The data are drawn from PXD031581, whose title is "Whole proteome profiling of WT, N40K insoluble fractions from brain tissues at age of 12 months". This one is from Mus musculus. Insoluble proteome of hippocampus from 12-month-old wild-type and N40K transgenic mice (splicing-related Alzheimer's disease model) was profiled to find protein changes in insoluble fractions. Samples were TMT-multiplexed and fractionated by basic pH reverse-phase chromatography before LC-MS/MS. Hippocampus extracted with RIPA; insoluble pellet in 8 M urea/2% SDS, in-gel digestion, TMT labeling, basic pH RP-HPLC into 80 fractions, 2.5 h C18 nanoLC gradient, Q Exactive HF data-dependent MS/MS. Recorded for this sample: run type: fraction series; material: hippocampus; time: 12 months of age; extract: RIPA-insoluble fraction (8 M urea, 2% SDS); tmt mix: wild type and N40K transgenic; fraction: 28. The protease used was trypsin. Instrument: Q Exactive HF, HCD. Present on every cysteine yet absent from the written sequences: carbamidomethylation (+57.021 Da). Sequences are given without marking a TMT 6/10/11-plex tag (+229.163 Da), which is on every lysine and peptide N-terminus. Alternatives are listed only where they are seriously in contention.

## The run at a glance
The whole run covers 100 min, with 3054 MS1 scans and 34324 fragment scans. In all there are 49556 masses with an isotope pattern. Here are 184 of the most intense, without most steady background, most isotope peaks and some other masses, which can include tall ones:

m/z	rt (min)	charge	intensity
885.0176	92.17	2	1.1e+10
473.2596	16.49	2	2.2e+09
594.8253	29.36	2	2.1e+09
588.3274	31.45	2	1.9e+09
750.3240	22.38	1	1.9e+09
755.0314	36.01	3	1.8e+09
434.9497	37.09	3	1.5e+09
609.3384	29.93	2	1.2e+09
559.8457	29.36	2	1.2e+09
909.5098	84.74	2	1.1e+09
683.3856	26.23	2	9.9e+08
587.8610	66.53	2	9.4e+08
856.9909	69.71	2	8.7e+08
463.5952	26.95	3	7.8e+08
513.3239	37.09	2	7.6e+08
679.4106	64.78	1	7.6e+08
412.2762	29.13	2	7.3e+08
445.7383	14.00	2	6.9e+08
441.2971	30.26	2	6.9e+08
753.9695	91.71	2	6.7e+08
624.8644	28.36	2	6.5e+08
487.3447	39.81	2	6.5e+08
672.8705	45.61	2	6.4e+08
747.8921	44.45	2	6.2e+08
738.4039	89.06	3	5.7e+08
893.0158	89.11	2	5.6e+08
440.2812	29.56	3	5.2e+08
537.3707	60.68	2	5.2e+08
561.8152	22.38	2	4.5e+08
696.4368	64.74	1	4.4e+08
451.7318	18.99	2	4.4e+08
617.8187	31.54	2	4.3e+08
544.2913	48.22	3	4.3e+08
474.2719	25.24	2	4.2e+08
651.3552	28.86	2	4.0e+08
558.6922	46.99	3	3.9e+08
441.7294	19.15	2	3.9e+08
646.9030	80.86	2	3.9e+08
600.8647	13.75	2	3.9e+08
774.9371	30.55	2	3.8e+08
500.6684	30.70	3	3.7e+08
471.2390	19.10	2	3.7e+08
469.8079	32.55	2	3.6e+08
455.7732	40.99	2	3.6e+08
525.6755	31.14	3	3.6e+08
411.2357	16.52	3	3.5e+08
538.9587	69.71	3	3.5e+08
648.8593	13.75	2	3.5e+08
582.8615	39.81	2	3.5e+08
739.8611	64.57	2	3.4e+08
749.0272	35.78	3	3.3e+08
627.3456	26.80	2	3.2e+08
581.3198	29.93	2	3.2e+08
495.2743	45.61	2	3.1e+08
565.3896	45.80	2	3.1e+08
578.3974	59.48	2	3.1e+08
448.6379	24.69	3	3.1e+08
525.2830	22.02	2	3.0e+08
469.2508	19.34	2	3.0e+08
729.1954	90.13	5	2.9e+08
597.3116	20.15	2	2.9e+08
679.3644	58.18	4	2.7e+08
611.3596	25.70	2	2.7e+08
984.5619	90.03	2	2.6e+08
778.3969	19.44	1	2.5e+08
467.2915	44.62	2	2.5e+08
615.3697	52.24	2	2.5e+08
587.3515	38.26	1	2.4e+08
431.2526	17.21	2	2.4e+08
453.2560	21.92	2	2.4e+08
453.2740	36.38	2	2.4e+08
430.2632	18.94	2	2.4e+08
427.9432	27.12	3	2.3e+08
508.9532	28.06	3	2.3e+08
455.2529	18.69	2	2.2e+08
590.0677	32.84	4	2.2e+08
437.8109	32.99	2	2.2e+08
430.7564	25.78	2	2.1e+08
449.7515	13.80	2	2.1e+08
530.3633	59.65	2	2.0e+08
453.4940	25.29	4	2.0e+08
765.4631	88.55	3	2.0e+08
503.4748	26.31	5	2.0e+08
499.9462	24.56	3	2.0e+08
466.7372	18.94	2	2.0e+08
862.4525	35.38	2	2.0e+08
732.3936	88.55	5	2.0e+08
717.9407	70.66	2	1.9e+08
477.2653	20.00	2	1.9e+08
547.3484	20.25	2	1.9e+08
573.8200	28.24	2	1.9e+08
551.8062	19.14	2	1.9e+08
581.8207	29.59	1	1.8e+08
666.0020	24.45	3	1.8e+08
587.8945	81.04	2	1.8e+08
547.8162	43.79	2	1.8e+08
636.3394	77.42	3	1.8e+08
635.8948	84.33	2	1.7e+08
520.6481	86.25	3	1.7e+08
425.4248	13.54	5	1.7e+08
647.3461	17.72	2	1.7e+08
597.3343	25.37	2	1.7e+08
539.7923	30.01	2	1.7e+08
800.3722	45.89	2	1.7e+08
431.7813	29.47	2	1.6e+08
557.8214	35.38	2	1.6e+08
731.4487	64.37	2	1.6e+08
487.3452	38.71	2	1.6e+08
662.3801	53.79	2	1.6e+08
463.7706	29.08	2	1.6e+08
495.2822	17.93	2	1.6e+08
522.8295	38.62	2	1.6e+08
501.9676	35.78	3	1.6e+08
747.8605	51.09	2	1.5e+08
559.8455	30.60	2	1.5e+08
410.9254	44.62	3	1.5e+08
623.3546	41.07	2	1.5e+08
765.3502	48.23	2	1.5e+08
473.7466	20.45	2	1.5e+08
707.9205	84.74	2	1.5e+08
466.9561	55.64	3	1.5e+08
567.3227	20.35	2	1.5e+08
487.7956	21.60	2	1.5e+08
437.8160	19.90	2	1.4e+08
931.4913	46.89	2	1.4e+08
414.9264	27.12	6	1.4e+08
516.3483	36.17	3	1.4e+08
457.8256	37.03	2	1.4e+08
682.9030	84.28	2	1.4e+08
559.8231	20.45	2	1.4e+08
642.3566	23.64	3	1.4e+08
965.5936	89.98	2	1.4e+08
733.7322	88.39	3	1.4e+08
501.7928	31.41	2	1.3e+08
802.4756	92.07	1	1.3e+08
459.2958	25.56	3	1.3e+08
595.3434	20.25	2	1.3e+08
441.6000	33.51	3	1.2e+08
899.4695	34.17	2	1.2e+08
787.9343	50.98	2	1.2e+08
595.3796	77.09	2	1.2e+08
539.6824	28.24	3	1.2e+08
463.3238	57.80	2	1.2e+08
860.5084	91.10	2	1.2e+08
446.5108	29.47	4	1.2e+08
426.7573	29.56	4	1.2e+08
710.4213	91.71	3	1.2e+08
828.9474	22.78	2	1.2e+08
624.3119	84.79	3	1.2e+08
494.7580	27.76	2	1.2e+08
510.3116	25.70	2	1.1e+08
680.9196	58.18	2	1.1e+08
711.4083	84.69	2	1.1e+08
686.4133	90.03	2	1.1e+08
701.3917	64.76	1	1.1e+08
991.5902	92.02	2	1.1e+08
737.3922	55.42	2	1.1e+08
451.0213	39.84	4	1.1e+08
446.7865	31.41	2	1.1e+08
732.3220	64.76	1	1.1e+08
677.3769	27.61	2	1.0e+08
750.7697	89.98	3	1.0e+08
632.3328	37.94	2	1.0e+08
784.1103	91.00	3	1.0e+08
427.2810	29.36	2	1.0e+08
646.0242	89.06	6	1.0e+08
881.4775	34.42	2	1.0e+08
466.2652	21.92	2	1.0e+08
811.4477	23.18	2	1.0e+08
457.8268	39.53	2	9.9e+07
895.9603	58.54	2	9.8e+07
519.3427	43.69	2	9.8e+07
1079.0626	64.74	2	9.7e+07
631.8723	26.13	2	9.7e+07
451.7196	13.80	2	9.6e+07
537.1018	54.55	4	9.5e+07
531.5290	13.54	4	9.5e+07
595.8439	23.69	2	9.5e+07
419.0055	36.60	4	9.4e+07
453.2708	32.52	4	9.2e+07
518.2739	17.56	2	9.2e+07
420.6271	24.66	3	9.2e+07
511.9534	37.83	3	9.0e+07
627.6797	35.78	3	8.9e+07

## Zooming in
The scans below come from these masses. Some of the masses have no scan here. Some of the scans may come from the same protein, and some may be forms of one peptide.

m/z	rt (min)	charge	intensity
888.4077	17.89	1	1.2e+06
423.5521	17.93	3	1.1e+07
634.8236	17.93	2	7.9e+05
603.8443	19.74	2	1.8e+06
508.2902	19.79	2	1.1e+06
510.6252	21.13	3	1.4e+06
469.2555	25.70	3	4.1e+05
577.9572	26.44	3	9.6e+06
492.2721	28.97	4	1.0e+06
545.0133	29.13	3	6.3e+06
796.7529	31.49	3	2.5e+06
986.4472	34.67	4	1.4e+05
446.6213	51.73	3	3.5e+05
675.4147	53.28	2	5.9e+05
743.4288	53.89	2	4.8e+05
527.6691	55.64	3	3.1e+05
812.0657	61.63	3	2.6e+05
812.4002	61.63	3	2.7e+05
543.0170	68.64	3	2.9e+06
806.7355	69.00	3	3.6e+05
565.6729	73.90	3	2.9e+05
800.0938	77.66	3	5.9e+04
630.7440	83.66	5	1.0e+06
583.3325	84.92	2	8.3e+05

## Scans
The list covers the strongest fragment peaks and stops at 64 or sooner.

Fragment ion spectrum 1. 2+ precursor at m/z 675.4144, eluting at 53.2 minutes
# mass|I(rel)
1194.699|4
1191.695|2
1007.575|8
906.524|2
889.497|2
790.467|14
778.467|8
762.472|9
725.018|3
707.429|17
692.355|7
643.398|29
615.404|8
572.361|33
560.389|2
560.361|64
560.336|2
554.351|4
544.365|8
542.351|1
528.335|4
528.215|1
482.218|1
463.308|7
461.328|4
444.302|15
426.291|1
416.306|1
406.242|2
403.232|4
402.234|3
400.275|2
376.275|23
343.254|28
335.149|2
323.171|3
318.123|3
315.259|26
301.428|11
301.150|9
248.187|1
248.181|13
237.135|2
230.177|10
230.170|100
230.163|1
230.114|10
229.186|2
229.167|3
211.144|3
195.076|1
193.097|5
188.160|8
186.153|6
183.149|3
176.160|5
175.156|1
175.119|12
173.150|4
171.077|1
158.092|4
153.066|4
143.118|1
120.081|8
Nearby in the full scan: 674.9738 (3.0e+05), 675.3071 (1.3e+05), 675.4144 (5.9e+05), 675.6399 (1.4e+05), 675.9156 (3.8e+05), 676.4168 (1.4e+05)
Peak labels:
imm F 120.081
int TQ 230.114
tag ion 230.170
int TQA 301.150
a1 315.259
b1 343.254
y1 376.275
a2 416.306
b2-H2O 426.291
b2 444.302
y2 463.308
y3-H2O 542.351
a3 544.365
b3-H2O 554.351
y3 560.361
b3 572.361
a4 615.404
b4 643.398
y4 707.429
a5 762.472
y5 778.467
b5 790.467
y6-NH3 889.497
y6 906.524
y7 1007.575
What it could be:
- ITQAFPSK, probability 0.99
From: Microtubule-associated serine/threonine-protein kinase 4 (Mast4, Q811L6)

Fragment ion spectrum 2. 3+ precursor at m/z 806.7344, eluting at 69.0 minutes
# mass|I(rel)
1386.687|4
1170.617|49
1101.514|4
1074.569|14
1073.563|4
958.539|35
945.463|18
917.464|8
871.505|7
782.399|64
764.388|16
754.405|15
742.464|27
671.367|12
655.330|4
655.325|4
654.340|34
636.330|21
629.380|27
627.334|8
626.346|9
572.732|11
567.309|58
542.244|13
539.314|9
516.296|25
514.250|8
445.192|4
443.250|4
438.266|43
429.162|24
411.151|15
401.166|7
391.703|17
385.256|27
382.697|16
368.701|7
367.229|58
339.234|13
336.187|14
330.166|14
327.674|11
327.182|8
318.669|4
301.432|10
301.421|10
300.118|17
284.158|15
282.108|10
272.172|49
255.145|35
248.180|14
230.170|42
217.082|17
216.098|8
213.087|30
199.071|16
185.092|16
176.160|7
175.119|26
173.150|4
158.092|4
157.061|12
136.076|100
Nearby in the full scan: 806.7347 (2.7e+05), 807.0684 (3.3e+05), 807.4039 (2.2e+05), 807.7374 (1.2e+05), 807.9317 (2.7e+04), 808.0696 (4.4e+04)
Peak labels:
imm Y 136.076
y1-NH3 158.092
y1 175.119
int PD-CO 185.092
int ES-H2O 199.071
int PD 213.087
int SQ 216.098
int ES 217.082
tag ion 230.170
y2-NH3 255.145
y2 272.172
int PDS-H2O 282.108
b3++ 284.158
int PDS 300.118
b4-H2O++ 318.669
b4++ 327.674
int SEL 330.166
a1 339.234
b1 367.229
b5-H2O++ 382.697
y3 385.256
b5++ 391.703
int SSEP 401.166
int SEPD 429.162
b2 438.266
int SELL 443.250
int DSEL 445.192
y4 516.296
a3 539.314
int PDSEL 542.244
b3 567.309
a4 626.346
y5 629.380
b4-H2O 636.330
b4 654.340
int PDSELL 655.330
y6 742.464
a5 754.405
b5-H2O 764.388
b5 782.399
y7 871.505
a6 917.464
b6 945.463
y8 958.539
y9 1073.563
b8-H2O 1101.514
y10 1170.617
y12 1386.687
What it could be:
- HAESQYSSEPDSELLMLPR, probability 0.99
From: Regulating synaptic membrane exocytosis 1 (Rims1, F6VBV0)

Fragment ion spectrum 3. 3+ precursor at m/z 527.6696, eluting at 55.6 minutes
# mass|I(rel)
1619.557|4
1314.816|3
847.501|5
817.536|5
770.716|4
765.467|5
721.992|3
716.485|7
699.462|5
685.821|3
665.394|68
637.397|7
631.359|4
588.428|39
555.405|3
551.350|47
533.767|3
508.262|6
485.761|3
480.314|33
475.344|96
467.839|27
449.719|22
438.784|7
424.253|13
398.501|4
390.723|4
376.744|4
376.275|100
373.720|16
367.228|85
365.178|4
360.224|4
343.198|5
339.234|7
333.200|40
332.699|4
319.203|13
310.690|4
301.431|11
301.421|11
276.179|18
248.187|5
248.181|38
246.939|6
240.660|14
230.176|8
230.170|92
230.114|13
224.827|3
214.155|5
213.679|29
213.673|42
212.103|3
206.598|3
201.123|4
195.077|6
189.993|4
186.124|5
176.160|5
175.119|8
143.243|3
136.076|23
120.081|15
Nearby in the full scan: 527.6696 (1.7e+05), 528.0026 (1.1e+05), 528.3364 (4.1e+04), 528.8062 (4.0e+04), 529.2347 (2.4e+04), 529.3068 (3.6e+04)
Peak labels:
int VT 201.123
int TQ-H2O 212.103
int TQ 230.114
tag ion 230.170
b2++ 240.660
b3++ 276.179
b4++ 333.200
a1 339.234
int TQL 343.198
b1 367.228
y1 376.275
b6-H2O++ 424.253
y2 475.344
b2 480.314
b3 551.350
y3 588.428
a4 637.397
b4 665.394
y4-NH3 699.462
y4 716.485
y5 817.536
b6-H2O 847.501
What it could be:
- HLANVTQLVK, probability 0.99
From: Zinc finger protein RFP (Trim27, Q62158)

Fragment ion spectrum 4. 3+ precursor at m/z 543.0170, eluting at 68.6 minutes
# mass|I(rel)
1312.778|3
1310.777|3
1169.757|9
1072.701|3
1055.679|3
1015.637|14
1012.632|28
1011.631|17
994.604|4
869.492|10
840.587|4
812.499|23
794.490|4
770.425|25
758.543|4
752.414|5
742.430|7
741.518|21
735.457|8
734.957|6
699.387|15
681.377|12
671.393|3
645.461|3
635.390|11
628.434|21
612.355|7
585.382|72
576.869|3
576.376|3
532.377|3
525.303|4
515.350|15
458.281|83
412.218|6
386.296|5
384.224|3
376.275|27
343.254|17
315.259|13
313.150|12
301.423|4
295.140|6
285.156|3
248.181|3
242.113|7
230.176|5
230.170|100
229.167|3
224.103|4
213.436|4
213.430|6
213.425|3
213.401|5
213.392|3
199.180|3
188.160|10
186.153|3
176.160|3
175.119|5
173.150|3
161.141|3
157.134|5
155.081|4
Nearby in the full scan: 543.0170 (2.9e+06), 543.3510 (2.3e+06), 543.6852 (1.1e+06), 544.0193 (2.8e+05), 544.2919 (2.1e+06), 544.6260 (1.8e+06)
Peak labels:
int PG 155.081
int PGS-H2O 224.103
tag ion 230.170
int PGS 242.113
int PGSA 313.150
a1 315.259
b1 343.254
y1 376.275
int PGSAV 412.218
b2 458.281
y2-NH3 515.350
int PGSAVL 525.303
y2 532.377
y9-H2O++ 576.376
y9-NH3++ 576.869
y9++ 585.382
b4 612.355
y3-NH3 628.434
y3 645.461
a5 671.393
b5-H2O 681.377
b5 699.387
y4-NH3 741.518
a6 742.430
b6-H2O 752.414
y4 758.543
b6 770.425
y5-NH3 840.587
b7 869.492
y8-NH3 1055.679
y8 1072.701
y9 1169.757
What it could be:
- LDPGSAVLLRK, probability 0.99
From: Regulating synaptic membrane exocytosis 1 (Rims1, F6VBV0)

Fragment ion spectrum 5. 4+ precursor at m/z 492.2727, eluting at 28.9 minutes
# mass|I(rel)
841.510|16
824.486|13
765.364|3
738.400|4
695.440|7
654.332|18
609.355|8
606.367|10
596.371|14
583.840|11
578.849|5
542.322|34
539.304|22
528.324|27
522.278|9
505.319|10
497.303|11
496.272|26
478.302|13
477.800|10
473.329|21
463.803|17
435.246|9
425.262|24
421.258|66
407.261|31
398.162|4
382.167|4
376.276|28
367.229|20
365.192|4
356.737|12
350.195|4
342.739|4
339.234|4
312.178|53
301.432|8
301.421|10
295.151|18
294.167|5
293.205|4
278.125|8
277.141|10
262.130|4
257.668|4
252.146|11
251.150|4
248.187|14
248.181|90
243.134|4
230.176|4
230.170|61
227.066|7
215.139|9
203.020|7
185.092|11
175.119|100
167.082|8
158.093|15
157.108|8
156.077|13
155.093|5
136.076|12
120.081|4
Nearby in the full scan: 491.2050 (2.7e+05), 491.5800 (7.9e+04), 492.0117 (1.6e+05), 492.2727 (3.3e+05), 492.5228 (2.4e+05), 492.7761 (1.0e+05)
Peak labels:
y1-H2O 157.108
y1-NH3 158.093
y1 175.119
int EL-CO 215.139
tag ion 230.170
int EL 243.134
int IH 251.150
b2++ 257.668
y2-H2O 294.167
y7+++ 295.151
y2 312.178
b4++ 356.737
int NIH 365.192
b5++ 421.258
y3 425.262
b6++ 477.800
b2-NH3 497.303
y4-NH3 522.278
y4 539.304
b7++ 542.322
b8-H2O++ 583.840
b3-NH3 596.371
y5 654.332
b4-NH3 695.440
y6-NH3 765.364
b5-NH3 824.486
b5 841.510
What it could be:
- QRVVELETQDNIHR, probability 0.99
From: Ecotropic viral integration site 5 like (Evi5l, H3BKQ3)

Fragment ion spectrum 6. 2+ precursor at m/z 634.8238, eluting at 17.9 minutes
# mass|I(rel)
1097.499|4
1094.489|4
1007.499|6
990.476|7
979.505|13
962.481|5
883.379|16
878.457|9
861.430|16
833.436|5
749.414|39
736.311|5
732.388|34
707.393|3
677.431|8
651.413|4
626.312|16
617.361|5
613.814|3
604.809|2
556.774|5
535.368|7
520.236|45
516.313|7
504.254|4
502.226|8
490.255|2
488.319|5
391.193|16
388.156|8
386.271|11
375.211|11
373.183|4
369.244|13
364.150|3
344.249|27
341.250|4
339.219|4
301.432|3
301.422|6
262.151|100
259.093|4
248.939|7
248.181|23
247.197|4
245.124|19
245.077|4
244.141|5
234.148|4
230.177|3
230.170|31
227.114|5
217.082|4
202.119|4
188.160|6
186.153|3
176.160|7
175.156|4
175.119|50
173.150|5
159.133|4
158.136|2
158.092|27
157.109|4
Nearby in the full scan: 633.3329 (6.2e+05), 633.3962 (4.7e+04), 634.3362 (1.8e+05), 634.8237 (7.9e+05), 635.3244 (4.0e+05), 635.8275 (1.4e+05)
Peak labels:
y1-H2O 157.109
y1-NH3 158.092
y1 175.119
int TD 217.082
tag ion 230.170
y2-H2O 244.141
int DE 245.077
y2-NH3 245.124
int EE 259.093
y2 262.151
int FTD 364.150
y3-H2O 373.183
b4++ 375.211
b1 386.271
y3 391.193
y4-H2O 502.226
b6++ 504.254
b2-NH3 516.313
y4 520.236
b3-NH3 617.361
prec-NH3++ 626.312
b4-NH3 732.388
y6 736.311
b4 749.414
b5-NH3 861.430
b5 878.457
y7 883.379
a6 979.505
b6-NH3 990.476
b6 1007.499
What it could be:
- RFTDEESR, probability 0.99
From: Bcl-2-associated transcription factor 1 (Bclaf1, Q8K019)

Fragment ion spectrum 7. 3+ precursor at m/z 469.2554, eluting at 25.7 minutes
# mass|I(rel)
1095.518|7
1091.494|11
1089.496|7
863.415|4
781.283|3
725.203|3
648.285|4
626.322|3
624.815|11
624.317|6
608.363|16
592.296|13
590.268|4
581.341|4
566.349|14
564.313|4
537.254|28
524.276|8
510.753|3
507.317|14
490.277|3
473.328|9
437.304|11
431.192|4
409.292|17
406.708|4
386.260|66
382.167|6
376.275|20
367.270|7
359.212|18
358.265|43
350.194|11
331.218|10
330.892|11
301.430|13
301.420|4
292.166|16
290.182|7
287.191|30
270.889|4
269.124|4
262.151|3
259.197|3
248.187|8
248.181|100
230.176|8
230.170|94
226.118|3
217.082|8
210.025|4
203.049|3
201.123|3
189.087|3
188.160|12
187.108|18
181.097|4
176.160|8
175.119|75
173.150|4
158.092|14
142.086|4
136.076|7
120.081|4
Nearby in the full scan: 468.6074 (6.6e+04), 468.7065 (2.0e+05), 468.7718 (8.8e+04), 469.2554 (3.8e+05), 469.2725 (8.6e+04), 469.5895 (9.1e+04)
Peak labels: no ion series assigned
What it could be: no reliable match

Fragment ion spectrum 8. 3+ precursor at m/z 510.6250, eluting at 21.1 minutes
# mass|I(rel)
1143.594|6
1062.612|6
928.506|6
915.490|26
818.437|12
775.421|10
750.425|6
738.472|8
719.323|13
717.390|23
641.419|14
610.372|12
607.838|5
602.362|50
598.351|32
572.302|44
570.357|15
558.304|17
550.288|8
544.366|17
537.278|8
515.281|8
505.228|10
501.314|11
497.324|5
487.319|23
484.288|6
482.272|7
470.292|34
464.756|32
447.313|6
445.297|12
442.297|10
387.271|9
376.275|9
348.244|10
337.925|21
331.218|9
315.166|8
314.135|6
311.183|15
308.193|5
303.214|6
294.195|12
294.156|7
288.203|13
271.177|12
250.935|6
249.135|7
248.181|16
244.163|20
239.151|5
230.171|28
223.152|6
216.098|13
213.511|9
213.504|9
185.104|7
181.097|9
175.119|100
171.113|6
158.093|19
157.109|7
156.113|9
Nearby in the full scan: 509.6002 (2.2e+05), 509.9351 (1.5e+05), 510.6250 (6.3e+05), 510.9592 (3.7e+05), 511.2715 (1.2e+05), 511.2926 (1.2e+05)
Peak labels:
y1-H2O 157.109
y1-NH3 158.093
y1 175.119
int TN 216.098
tag ion 230.171
b2++ 244.163
y2-NH3 271.177
y2 288.203
b3++ 308.193
int PTD 314.135
int TNV 315.166
b1 331.218
y3 387.271
b6++ 464.756
b2-NH3 470.292
y4-NH3 484.288
b2 487.319
y4 501.314
b7++ 515.281
b8++ 572.302
b3-NH3 598.351
y5 602.362
y6 717.390
y7 818.437
y8 915.490
b6 928.506
b8 1143.594
What it could be:
- TRQPTDTNVIR, probability 0.99
From: Tetratricopeptide repeat protein 9A (Ttc9, Q3V038)

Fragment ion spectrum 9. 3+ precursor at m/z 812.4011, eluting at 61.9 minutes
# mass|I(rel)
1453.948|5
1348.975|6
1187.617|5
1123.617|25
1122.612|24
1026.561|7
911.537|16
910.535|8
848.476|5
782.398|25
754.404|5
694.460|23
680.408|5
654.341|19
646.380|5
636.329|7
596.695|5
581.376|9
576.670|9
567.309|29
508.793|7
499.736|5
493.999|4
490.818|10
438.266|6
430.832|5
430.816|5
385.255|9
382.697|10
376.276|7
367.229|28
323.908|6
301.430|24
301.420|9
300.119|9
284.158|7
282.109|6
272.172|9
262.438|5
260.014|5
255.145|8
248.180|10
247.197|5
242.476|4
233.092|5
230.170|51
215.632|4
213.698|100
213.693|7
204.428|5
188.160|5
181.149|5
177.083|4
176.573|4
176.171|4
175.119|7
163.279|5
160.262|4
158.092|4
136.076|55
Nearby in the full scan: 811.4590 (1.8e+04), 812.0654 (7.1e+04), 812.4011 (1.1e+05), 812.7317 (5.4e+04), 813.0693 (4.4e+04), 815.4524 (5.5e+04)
Peak labels:
imm Y 136.076
y1-NH3 158.092
y1 175.119
tag ion 230.170
y2-NH3 255.145
y2 272.172
int PDS-H2O 282.109
b3++ 284.158
int PDS 300.119
b1 367.229
b5-H2O++ 382.697
y3 385.255
b2 438.266
b3 567.309
y5-CH4SO 581.376
b4-H2O 636.329
b4 654.341
y6-CH4SO 694.460
a5 754.404
b5 782.398
y8-CH4SO 910.535
y8-CH4SO iso1 911.537
y10-CH4SO 1122.612
y10-CH4SO iso1 1123.617
What it could be:
- HAESQYSSEPDSELLM[Oxidation]LPR selected as M+1, probability 0.70
- HAESQYSSEP[Oxidation]DSELLMLPR selected as M+1, probability 0.20
Same sequence; the site is what is uncertain.
From: Regulating synaptic membrane exocytosis 1 (Rims1, F6VBV0)

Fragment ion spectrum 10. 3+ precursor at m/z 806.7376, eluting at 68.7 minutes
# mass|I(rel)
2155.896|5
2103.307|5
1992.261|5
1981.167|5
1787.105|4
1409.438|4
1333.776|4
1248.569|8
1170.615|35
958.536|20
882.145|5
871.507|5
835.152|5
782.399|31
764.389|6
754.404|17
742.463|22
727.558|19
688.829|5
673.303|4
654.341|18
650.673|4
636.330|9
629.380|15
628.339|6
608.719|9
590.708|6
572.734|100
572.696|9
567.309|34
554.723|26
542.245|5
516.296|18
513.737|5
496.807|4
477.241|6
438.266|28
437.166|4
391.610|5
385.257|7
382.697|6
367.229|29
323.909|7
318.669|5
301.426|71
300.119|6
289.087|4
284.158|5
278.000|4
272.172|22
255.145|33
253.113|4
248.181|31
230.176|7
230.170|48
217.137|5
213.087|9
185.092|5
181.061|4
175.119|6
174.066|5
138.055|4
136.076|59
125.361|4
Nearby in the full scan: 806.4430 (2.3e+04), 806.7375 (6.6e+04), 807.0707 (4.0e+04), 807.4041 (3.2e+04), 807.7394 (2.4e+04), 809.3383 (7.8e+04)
The same precursor as scan 2 and at about the same time. The peaks in common include that scan's y2, y3, y4, y5, y6, y7, y8 and y10.
Peak labels:
imm Y 136.076
y1 175.119
int PD-CO 185.092
int PD 213.087
tag ion 230.170
y2-NH3 255.145
y2 272.172
b3++ 284.158
int PDS 300.119
b4-H2O++ 318.669
b1 367.229
b5-H2O++ 382.697
y3 385.257
b2 438.266
y4 516.296
int PDSEL 542.245
b3 567.309
y5 629.380
b4-H2O 636.330
b4 654.341
y6 742.463
a5 754.404
b5-H2O 764.389
b5 782.399
y7 871.507
y8 958.536
y10 1170.615
b9 1248.569
What it could be:
- HAESQYSSEPDSELLMLPR, probability 0.90
From: Regulating synaptic membrane exocytosis 1 (Rims1, F6VBV0)

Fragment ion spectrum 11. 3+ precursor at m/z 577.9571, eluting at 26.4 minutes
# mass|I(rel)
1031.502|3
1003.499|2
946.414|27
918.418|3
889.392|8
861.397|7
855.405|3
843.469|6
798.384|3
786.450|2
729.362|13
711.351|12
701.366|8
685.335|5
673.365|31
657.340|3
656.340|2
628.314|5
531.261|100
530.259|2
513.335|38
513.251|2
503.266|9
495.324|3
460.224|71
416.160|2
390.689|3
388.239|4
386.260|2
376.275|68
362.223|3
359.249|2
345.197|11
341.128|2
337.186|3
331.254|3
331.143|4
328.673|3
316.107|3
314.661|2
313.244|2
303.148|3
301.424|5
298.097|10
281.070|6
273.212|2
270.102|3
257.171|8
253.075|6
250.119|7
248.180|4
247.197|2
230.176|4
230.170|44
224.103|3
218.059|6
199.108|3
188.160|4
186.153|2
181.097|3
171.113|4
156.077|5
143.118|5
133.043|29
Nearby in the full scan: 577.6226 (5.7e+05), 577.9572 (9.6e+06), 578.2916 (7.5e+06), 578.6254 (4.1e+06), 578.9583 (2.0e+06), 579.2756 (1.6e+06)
Peak labels:
imm C(cam) 133.043
int GI-CO 143.118
int GI 171.113
int PT-H2O 181.097
int PT 199.108
int CG 218.059
tag ion 230.170
y2++ 257.171
int CH-CO 270.102
int CH 298.097
y3-NH3++ 328.673
int CGI 331.143
y3++ 337.186
b1 345.197
y1-NH3 359.249
y1 376.275
int PTCG 416.160
b2 460.224
y2-H2O 495.324
a3 503.266
b3-H2O 513.251
y2 513.335
b3 531.261
b4 628.314
y3-NH3 656.340
y3 673.365
y10-H2O++ 685.335
a5 701.366
b5-H2O 711.351
b5 729.362
y4 786.450
y5 843.469
a6 861.397
b6 889.392
a7 918.418
b7 946.414
y6 1003.499
What it could be:
- DDAPTCGICHK, probability 0.99
From: Regulating synaptic membrane exocytosis 1 (Rims1, F6VBV0)

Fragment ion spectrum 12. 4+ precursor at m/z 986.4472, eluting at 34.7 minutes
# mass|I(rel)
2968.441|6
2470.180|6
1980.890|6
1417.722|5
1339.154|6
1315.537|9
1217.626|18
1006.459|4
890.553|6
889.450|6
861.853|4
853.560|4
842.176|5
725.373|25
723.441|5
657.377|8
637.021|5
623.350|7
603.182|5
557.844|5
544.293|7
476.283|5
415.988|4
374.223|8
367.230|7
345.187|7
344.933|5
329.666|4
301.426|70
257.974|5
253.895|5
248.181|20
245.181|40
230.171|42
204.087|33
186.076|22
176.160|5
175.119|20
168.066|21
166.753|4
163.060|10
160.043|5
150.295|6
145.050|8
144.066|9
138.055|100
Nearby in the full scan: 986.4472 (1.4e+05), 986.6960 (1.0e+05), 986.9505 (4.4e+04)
Peak labels: no ion series assigned
What it could be: no confident match

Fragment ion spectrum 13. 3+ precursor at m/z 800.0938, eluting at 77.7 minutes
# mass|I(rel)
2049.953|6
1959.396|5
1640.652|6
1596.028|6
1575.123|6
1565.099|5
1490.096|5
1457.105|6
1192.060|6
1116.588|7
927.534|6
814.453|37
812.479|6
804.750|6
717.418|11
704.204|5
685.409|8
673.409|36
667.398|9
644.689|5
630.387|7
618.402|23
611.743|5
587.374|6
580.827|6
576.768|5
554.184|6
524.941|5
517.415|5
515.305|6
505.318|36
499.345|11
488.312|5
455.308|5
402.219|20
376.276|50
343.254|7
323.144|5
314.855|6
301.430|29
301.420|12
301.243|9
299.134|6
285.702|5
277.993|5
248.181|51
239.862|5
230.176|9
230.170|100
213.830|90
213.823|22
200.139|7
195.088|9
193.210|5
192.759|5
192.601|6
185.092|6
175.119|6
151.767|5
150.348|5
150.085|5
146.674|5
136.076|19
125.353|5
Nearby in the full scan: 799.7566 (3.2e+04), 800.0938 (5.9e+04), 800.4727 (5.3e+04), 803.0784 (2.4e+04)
Peak labels:
imm Y 136.076
tag ion 230.170
a1 301.243
y1 376.276
b3 499.345
y2 505.318
y3 618.402
b4 630.387
b5 717.418
y5 812.479
b9-CH4SO 1116.588
What it could be:
- VGLMSM[Oxidation]TTNLYEGHIEK selected as M+1, probability 0.85
From: Microtubule-associated serine/threonine-protein kinase 4 (Mast4, Q811L6)

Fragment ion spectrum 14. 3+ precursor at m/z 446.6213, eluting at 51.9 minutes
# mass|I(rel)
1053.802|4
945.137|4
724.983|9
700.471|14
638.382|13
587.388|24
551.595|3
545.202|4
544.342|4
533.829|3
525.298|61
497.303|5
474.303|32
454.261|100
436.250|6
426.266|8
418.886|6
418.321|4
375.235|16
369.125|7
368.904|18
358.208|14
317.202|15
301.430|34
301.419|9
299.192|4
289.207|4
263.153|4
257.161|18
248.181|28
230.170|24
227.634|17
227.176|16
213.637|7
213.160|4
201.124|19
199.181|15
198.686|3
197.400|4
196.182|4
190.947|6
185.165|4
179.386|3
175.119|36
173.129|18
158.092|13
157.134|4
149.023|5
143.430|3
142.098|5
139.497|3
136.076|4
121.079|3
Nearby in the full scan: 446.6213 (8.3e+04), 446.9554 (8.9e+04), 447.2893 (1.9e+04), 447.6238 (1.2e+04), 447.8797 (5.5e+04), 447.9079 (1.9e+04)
Peak labels:
y1-NH3 158.092
int VT-CO 173.129
y1 175.119
int IV-CO 185.165
int LL-CO 199.181
int VT 201.124
int IV 213.160
int LL 227.176
b2++ 227.634
tag ion 230.170
y2-NH3 257.161
b3++ 263.153
a1 289.207
b1 317.202
y3-NH3 358.208
y3 375.235
a2 426.266
b2-H2O 436.250
b2 454.261
y4 474.303
a3 497.303
b3 525.298
y5 587.388
b4 638.382
y6 700.471
What it could be:
- SHALLIVTVR, probability 0.99
From: Kinesin-like protein KIFC3 (Kifc3, O35231)

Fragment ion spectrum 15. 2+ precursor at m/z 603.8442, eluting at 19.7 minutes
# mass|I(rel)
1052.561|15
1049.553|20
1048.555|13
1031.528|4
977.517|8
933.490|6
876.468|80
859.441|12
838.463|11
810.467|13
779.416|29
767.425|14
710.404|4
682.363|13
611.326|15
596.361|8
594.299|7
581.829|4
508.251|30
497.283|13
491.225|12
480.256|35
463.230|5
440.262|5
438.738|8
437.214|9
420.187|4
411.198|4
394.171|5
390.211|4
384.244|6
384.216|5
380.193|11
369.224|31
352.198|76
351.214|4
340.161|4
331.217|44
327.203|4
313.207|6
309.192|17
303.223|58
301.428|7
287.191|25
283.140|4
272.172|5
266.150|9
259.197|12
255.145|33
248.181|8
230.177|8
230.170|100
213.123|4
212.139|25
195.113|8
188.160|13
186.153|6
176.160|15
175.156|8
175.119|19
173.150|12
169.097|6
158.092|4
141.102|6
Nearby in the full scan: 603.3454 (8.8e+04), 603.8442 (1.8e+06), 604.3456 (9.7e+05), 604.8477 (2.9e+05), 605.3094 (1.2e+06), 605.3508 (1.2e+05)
Peak labels:
int PA-CO 141.102
y1-NH3 158.092
int PA 169.097
y1 175.119
int PP 195.113
tag ion 230.170
y2-NH3 255.145
int PPA 266.150
y2 272.172
int PAN 283.140
a1 303.223
b1 331.217
int PANG 340.161
y3-H2O 351.214
y3-NH3 352.198
y3 369.224
int PPAN 380.193
y8++ 390.211
int PANGA 411.198
int PPANG 437.214
y9++ 438.738
y4 440.262
y5-NH3 480.256
y5 497.283
int PPANGA 508.251
y6-NH3 594.299
b4 596.361
y6 611.326
y7 682.363
b5 710.404
b6 767.425
y8 779.416
a7 810.467
b7 838.463
y9-NH3 859.441
y9 876.468
What it could be:
- TPPANGAPPR, probability 0.99
From: Proline-rich transmembrane protein 2 (Prrt2, E9PUL5)

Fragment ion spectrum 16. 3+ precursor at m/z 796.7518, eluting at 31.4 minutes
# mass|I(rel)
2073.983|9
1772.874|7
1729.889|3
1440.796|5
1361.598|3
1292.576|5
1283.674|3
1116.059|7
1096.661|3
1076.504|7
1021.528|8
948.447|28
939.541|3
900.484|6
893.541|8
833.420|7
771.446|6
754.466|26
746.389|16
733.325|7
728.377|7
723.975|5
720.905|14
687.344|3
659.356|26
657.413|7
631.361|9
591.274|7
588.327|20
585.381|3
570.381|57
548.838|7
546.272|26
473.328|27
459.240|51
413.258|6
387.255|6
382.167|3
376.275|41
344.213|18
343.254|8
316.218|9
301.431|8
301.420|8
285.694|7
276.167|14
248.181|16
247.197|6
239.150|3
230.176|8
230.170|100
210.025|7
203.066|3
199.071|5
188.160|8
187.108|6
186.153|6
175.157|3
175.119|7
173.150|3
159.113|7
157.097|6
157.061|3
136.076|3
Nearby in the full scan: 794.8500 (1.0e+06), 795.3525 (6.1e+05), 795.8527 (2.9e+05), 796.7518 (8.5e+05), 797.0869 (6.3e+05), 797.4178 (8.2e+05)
Peak labels:
int SV-CO 159.113
int SV 187.108
int DS 203.066
tag ion 230.170
y3++ 285.694
a1 316.218
b1 344.213
y1 376.275
b2 459.240
y2 473.328
b3 546.272
y8++ 548.838
y3 570.381
a4 631.361
y4 657.413
b4 659.356
y11++ 720.905
b5-H2O 728.377
b5 746.389
y5 754.466
b6 833.420
y6-NH3 893.541
b7 948.447
b8 1076.504
y8 1096.661
b10 1292.576
b11-H2O 1361.598
y11 1440.796
y14 1729.889
What it could be:
- NDSLSSDQSESVRPSPPK, probability 0.99
From: Regulating synaptic membrane exocytosis 1 (Rims1, F6VBV0)

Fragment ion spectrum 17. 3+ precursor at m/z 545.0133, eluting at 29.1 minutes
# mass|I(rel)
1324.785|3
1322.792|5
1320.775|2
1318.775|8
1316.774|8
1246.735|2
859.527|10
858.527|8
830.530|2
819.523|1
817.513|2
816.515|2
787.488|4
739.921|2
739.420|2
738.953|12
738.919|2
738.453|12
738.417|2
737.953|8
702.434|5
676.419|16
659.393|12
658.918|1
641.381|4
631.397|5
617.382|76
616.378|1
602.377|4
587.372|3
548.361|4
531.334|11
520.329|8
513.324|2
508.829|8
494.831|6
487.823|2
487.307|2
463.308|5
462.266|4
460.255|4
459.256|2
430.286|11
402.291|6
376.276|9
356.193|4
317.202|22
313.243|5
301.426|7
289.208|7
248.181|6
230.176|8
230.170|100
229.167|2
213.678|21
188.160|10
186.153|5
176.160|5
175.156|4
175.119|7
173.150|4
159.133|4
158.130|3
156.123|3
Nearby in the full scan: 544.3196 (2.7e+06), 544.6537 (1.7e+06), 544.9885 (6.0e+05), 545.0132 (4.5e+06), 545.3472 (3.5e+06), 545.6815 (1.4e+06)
Peak labels:
tag ion 230.170
a1 289.208
b1 317.202
y1 376.276
a2 402.291
b2 430.286
y2 463.308
y5++ 487.823
b5++ 508.829
b3-H2O 513.324
y3 520.329
b3 531.334
int TQK 587.372
y7++ 602.377
y4 617.382
a4 631.397
b4-H2O 641.381
y8++ 658.918
b4 659.393
What it could be:
- SLTQKPGSK, probability 0.99
From: Regulating synaptic membrane exocytosis 1 (Rims1, F6VBV0)

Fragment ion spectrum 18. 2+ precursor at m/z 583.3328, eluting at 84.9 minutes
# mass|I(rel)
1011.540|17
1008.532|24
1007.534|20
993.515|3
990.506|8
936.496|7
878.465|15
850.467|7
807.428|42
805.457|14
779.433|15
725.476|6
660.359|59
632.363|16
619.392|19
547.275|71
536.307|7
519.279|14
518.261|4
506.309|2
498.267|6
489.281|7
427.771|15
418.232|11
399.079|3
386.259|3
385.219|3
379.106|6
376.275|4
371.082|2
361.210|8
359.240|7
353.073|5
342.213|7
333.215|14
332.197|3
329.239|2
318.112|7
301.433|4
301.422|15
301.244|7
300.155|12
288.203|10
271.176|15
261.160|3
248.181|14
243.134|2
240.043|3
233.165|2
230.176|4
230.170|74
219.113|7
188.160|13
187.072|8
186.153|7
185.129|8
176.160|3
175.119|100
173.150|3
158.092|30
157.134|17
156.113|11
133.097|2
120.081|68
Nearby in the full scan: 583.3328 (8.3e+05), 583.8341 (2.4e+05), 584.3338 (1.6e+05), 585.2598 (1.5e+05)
Peak labels:
imm F 120.081
int AL-CO 157.134
y1-NH3 158.092
y1 175.119
int AL 185.129
int GE 187.072
int FA 219.113
tag ion 230.170
int LF-CO 233.165
int EL 243.134
int LF 261.160
y2-NH3 271.176
y2 288.203
int GEL 300.155
int LFA 332.197
a1 333.215
y3-NH3 342.213
y3 359.240
b1 361.210
b2 418.232
y4-NH3 489.281
y4 506.309
a3 519.279
b3 547.275
y5 619.392
a4 632.363
b4 660.359
a5 779.433
y7 805.457
b5 807.428
a6 850.467
b6 878.465
What it could be:
- MGELFALR, probability 0.99
From: Required for meiotic nuclear division protein 1 homolog (Rmnd1, Q8CI78)

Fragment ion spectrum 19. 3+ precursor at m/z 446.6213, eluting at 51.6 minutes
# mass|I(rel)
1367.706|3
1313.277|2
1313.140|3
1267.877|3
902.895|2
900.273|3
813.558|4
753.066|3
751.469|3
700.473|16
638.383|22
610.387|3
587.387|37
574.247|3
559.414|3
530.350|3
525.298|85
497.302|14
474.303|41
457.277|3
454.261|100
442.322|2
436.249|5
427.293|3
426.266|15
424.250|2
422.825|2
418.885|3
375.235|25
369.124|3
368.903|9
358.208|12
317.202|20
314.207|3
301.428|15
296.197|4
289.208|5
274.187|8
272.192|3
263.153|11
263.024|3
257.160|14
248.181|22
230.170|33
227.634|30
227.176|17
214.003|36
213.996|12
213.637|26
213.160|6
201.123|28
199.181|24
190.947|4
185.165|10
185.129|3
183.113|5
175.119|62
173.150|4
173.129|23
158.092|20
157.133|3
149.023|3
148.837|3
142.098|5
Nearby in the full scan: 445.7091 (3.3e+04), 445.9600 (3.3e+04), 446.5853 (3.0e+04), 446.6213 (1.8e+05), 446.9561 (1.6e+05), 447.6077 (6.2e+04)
The same precursor as scan 14 and at about the same time. Recurring here: that scan's b3, b3++, b4, y1, y3, y4, y5 and y6.
Peak labels:
int AL-CO 157.133
y1-NH3 158.092
int VT-CO 173.129
y1 175.119
int VT-H2O 183.113
int AL 185.129
int IV-CO 185.165
int LL-CO 199.181
int VT 201.123
int IV 213.160
int LL 227.176
b2++ 227.634
tag ion 230.170
y2-NH3 257.160
b3++ 263.153
y2 274.187
a1 289.208
int IVT-H2O 296.197
int IVT 314.207
b1 317.202
y3-NH3 358.208
y3 375.235
a2 426.266
int LIVT 427.293
b2-H2O 436.249
b2 454.261
y4-NH3 457.277
y4 474.303
a3 497.302
b3 525.298
y5 587.387
a4 610.387
b4 638.383
y6 700.473
b5 751.469
y7 813.558
What it could be:
- SHALLIVTVR, probability 0.99
From: Kinesin-like protein KIFC3 (Kifc3, O35231)

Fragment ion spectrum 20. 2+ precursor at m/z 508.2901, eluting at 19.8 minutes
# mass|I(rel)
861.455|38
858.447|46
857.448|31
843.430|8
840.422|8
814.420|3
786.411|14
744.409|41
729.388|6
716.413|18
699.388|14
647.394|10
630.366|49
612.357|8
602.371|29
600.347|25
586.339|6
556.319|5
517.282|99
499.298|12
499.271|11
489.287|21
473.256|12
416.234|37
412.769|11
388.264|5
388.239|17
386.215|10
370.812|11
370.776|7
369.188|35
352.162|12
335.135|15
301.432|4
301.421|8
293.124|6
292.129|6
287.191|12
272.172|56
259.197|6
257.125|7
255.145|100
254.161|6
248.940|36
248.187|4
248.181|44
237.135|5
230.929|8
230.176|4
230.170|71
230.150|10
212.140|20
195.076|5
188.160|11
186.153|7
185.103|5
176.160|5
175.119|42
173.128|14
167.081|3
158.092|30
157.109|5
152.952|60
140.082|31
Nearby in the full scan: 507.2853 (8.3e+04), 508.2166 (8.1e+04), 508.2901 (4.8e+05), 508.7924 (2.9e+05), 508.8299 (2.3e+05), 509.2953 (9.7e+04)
Peak labels:
y1-H2O 157.109
y1-NH3 158.092
y1 175.119
tag ion 230.170
y2-H2O 254.161
y2-NH3 255.145
a1 259.197
y2 272.172
b1 287.191
y3-NH3 369.188
y3 386.215
a2 388.239
b2 416.234
a3 489.287
b3-H2O 499.271
y4 499.298
b3 517.282
y5 600.347
a4 602.371
b4-H2O 612.357
b4 630.366
a5 716.413
y6 729.388
b5 744.409
What it could be:
- GETLNPR, probability 0.99
From: Retinol dehydrogenase 13 (Rdh13, Q8CEE7)

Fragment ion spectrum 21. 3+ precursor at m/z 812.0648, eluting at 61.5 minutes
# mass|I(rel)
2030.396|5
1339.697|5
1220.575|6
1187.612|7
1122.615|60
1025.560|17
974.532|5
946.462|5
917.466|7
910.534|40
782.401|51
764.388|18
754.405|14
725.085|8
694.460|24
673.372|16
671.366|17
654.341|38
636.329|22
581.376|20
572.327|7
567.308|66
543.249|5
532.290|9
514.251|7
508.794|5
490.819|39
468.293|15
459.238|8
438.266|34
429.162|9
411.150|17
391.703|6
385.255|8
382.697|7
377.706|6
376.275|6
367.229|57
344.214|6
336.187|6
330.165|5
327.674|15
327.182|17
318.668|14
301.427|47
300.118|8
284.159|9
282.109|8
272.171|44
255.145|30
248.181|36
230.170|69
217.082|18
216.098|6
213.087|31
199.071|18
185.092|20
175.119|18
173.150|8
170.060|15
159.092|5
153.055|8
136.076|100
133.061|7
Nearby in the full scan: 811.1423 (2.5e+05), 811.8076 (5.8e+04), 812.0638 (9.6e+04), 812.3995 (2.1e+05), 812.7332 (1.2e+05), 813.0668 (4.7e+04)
Compared with scan 10, the neutral mass is about 15.98 Da heavier. Shared peaks include that scan's b2, b3, b3++, b4, b5, y1, y2 and y3. Shifted by that mass: that scan's y4 to 532.290, y8 to 974.532.
Peak labels:
imm Y 136.076
y1 175.119
int PD-CO 185.092
int ES-H2O 199.071
int PD 213.087
int SQ 216.098
int ES 217.082
tag ion 230.170
y2-NH3 255.145
y2 272.171
int PDS-H2O 282.109
b3++ 284.159
int PDS 300.118
b4-H2O++ 318.668
b4++ 327.674
int SEL 330.165
b1 367.229
b5-H2O++ 382.697
y3 385.255
b5++ 391.703
int SEPD 429.162
b2 438.266
y4-CH4SO 468.293
y4 532.290
b3 567.308
y5-CH4SO 581.376
b4-H2O 636.329
b4 654.341
y6-CH4SO 694.460
a5 754.405
b5-H2O 764.388
b5 782.401
y8-CH4SO 910.534
y8 974.532
y9-CH4SO 1025.560
y10-CH4SO 1122.615
What it could be:
- HAESQYSSEPDSELLM[Oxidation]LPR, probability 0.99
From: Regulating synaptic membrane exocytosis 1 (Rims1, F6VBV0)

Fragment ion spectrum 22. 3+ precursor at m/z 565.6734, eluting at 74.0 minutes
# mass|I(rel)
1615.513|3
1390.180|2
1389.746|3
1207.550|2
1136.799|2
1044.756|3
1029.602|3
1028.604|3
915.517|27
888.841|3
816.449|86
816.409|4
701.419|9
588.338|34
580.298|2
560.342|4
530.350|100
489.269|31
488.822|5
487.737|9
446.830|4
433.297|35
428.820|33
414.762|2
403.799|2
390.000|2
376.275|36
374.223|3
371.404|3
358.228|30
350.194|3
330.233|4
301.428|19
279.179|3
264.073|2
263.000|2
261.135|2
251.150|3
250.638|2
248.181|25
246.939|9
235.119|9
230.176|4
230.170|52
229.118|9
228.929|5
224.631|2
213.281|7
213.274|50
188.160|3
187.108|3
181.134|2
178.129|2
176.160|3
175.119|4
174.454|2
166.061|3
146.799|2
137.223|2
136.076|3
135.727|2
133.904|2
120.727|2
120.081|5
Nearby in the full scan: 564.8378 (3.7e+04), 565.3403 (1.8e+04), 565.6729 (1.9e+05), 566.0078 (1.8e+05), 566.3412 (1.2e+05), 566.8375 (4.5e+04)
Peak labels:
int ID 229.118
tag ion 230.170
int HP 235.119
int LH 251.150
a1 330.233
b1 358.228
y1 376.275
y2 433.297
b2 489.269
y3 530.350
a3 560.342
b3 588.338
b4 701.419
b5 816.449
b6 915.517
b7 1028.604
b7 iso1 1029.602
What it could be:
- QMVIDVLHPGK, probability 0.99
From: Small ribosomal subunit protein eS24 (Rps24, P62849)

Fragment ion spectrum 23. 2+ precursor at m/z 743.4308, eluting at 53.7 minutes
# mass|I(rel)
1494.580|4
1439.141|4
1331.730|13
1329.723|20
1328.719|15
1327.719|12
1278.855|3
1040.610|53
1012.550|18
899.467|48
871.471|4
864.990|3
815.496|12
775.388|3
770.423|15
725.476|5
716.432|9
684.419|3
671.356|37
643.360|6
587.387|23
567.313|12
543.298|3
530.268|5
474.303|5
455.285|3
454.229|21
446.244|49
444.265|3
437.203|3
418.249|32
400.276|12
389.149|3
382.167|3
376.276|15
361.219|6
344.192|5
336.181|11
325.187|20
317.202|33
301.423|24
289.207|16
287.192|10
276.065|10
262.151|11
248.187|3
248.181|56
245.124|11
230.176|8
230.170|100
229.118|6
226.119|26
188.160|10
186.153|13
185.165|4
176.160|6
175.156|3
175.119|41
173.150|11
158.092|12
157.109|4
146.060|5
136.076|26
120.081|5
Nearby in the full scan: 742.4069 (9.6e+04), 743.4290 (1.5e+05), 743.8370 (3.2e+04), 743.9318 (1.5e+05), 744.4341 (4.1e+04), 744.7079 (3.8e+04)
Peak labels:
y1-H2O 157.109
y1-NH3 158.092
y1 175.119
int PQ 226.119
int VE 229.118
tag ion 230.170
y2-NH3 245.124
y2 262.151
a1 289.207
b1 317.202
int PQV 325.187
y3-NH3 344.192
y3 361.219
a2 418.249
b2 446.244
int EPQV 454.229
int VEII 455.285
y4 474.303
b3 543.298
int PQVEI 567.313
y5 587.387
a4 643.360
b4 671.356
y6 716.432
b5 770.423
y7 815.496
a6 871.471
b6 899.467
b7 1012.550
y9 1040.610
What it could be:
- SEPQVEIIVSR, probability 0.99
From: Regulating synaptic membrane exocytosis 1 (Rims1, F6VBV0)

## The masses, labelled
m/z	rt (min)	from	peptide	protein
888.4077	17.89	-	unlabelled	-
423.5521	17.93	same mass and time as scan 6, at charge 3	RFTDEESR	Bclaf1
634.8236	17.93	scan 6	RFTDEESR	Bclaf1
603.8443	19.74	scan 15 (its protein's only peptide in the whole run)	TPPANGAPPR	Prrt2 (rests on one peptide)
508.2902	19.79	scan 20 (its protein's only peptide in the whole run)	GETLNPR	Rdh13 (rests on one peptide)
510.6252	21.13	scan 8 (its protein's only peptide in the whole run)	TRQPTDTNVIR	Ttc9 (rests on one peptide)
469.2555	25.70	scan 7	unlabelled	-
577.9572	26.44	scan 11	DDAPTCGICHK	Rims1
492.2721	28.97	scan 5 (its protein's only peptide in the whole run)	QRVVELETQDNIHR	Evi5l (rests on one peptide)
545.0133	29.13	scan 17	SLTQKPGSK	Rims1
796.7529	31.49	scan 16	NDSLSSDQSESVRPSPPK	Rims1
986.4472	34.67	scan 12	unlabelled	-
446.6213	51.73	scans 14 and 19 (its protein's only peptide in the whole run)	SHALLIVTVR	Kifc3 (rests on one peptide)
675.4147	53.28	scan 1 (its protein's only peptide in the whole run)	ITQAFPSK	Mast4 (rests on one peptide)
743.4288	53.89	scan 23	SEPQVEIIVSR	Rims1
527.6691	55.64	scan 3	HLANVTQLVK	Trim27
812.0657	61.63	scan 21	HAESQYSSEPDSELLM[Oxidation]LPR	Rims1
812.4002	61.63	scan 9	HAESQYSSEPDSELLM[Oxidation]LPR selected as M+1 (site uncertain)	Rims1
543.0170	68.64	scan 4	LDPGSAVLLRK	Rims1
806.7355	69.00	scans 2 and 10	HAESQYSSEPDSELLMLPR	Rims1
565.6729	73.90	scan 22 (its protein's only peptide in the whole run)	QMVIDVLHPGK	Rps24 (rests on one peptide)
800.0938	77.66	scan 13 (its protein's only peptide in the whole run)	VGLMSM[Oxidation]TTNLYEGHIEK selected as M+1	Mast4 (rests on one peptide)
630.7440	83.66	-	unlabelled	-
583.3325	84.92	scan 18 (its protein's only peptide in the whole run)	MGELFALR	Rmnd1 (rests on one peptide)

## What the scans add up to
- Scans 1 and 13: 2 peptides of Microtubule-associated serine/threonine-protein kinase 4 (Mast4, Q811L6). These scans cover residues 715-731 and 1407-1414 of its 2618 residues.
- Scans 2, 4, 9, 10, 11, 16, 17, 21 and 23: 6 peptides of Regulating synaptic membrane exocytosis 1 (Rims1, F6VBV0). These scans cover residues 134-144, 490-500, 512-529, 694-704, 1020-1038 and 1536-1544 of its 1666 residues.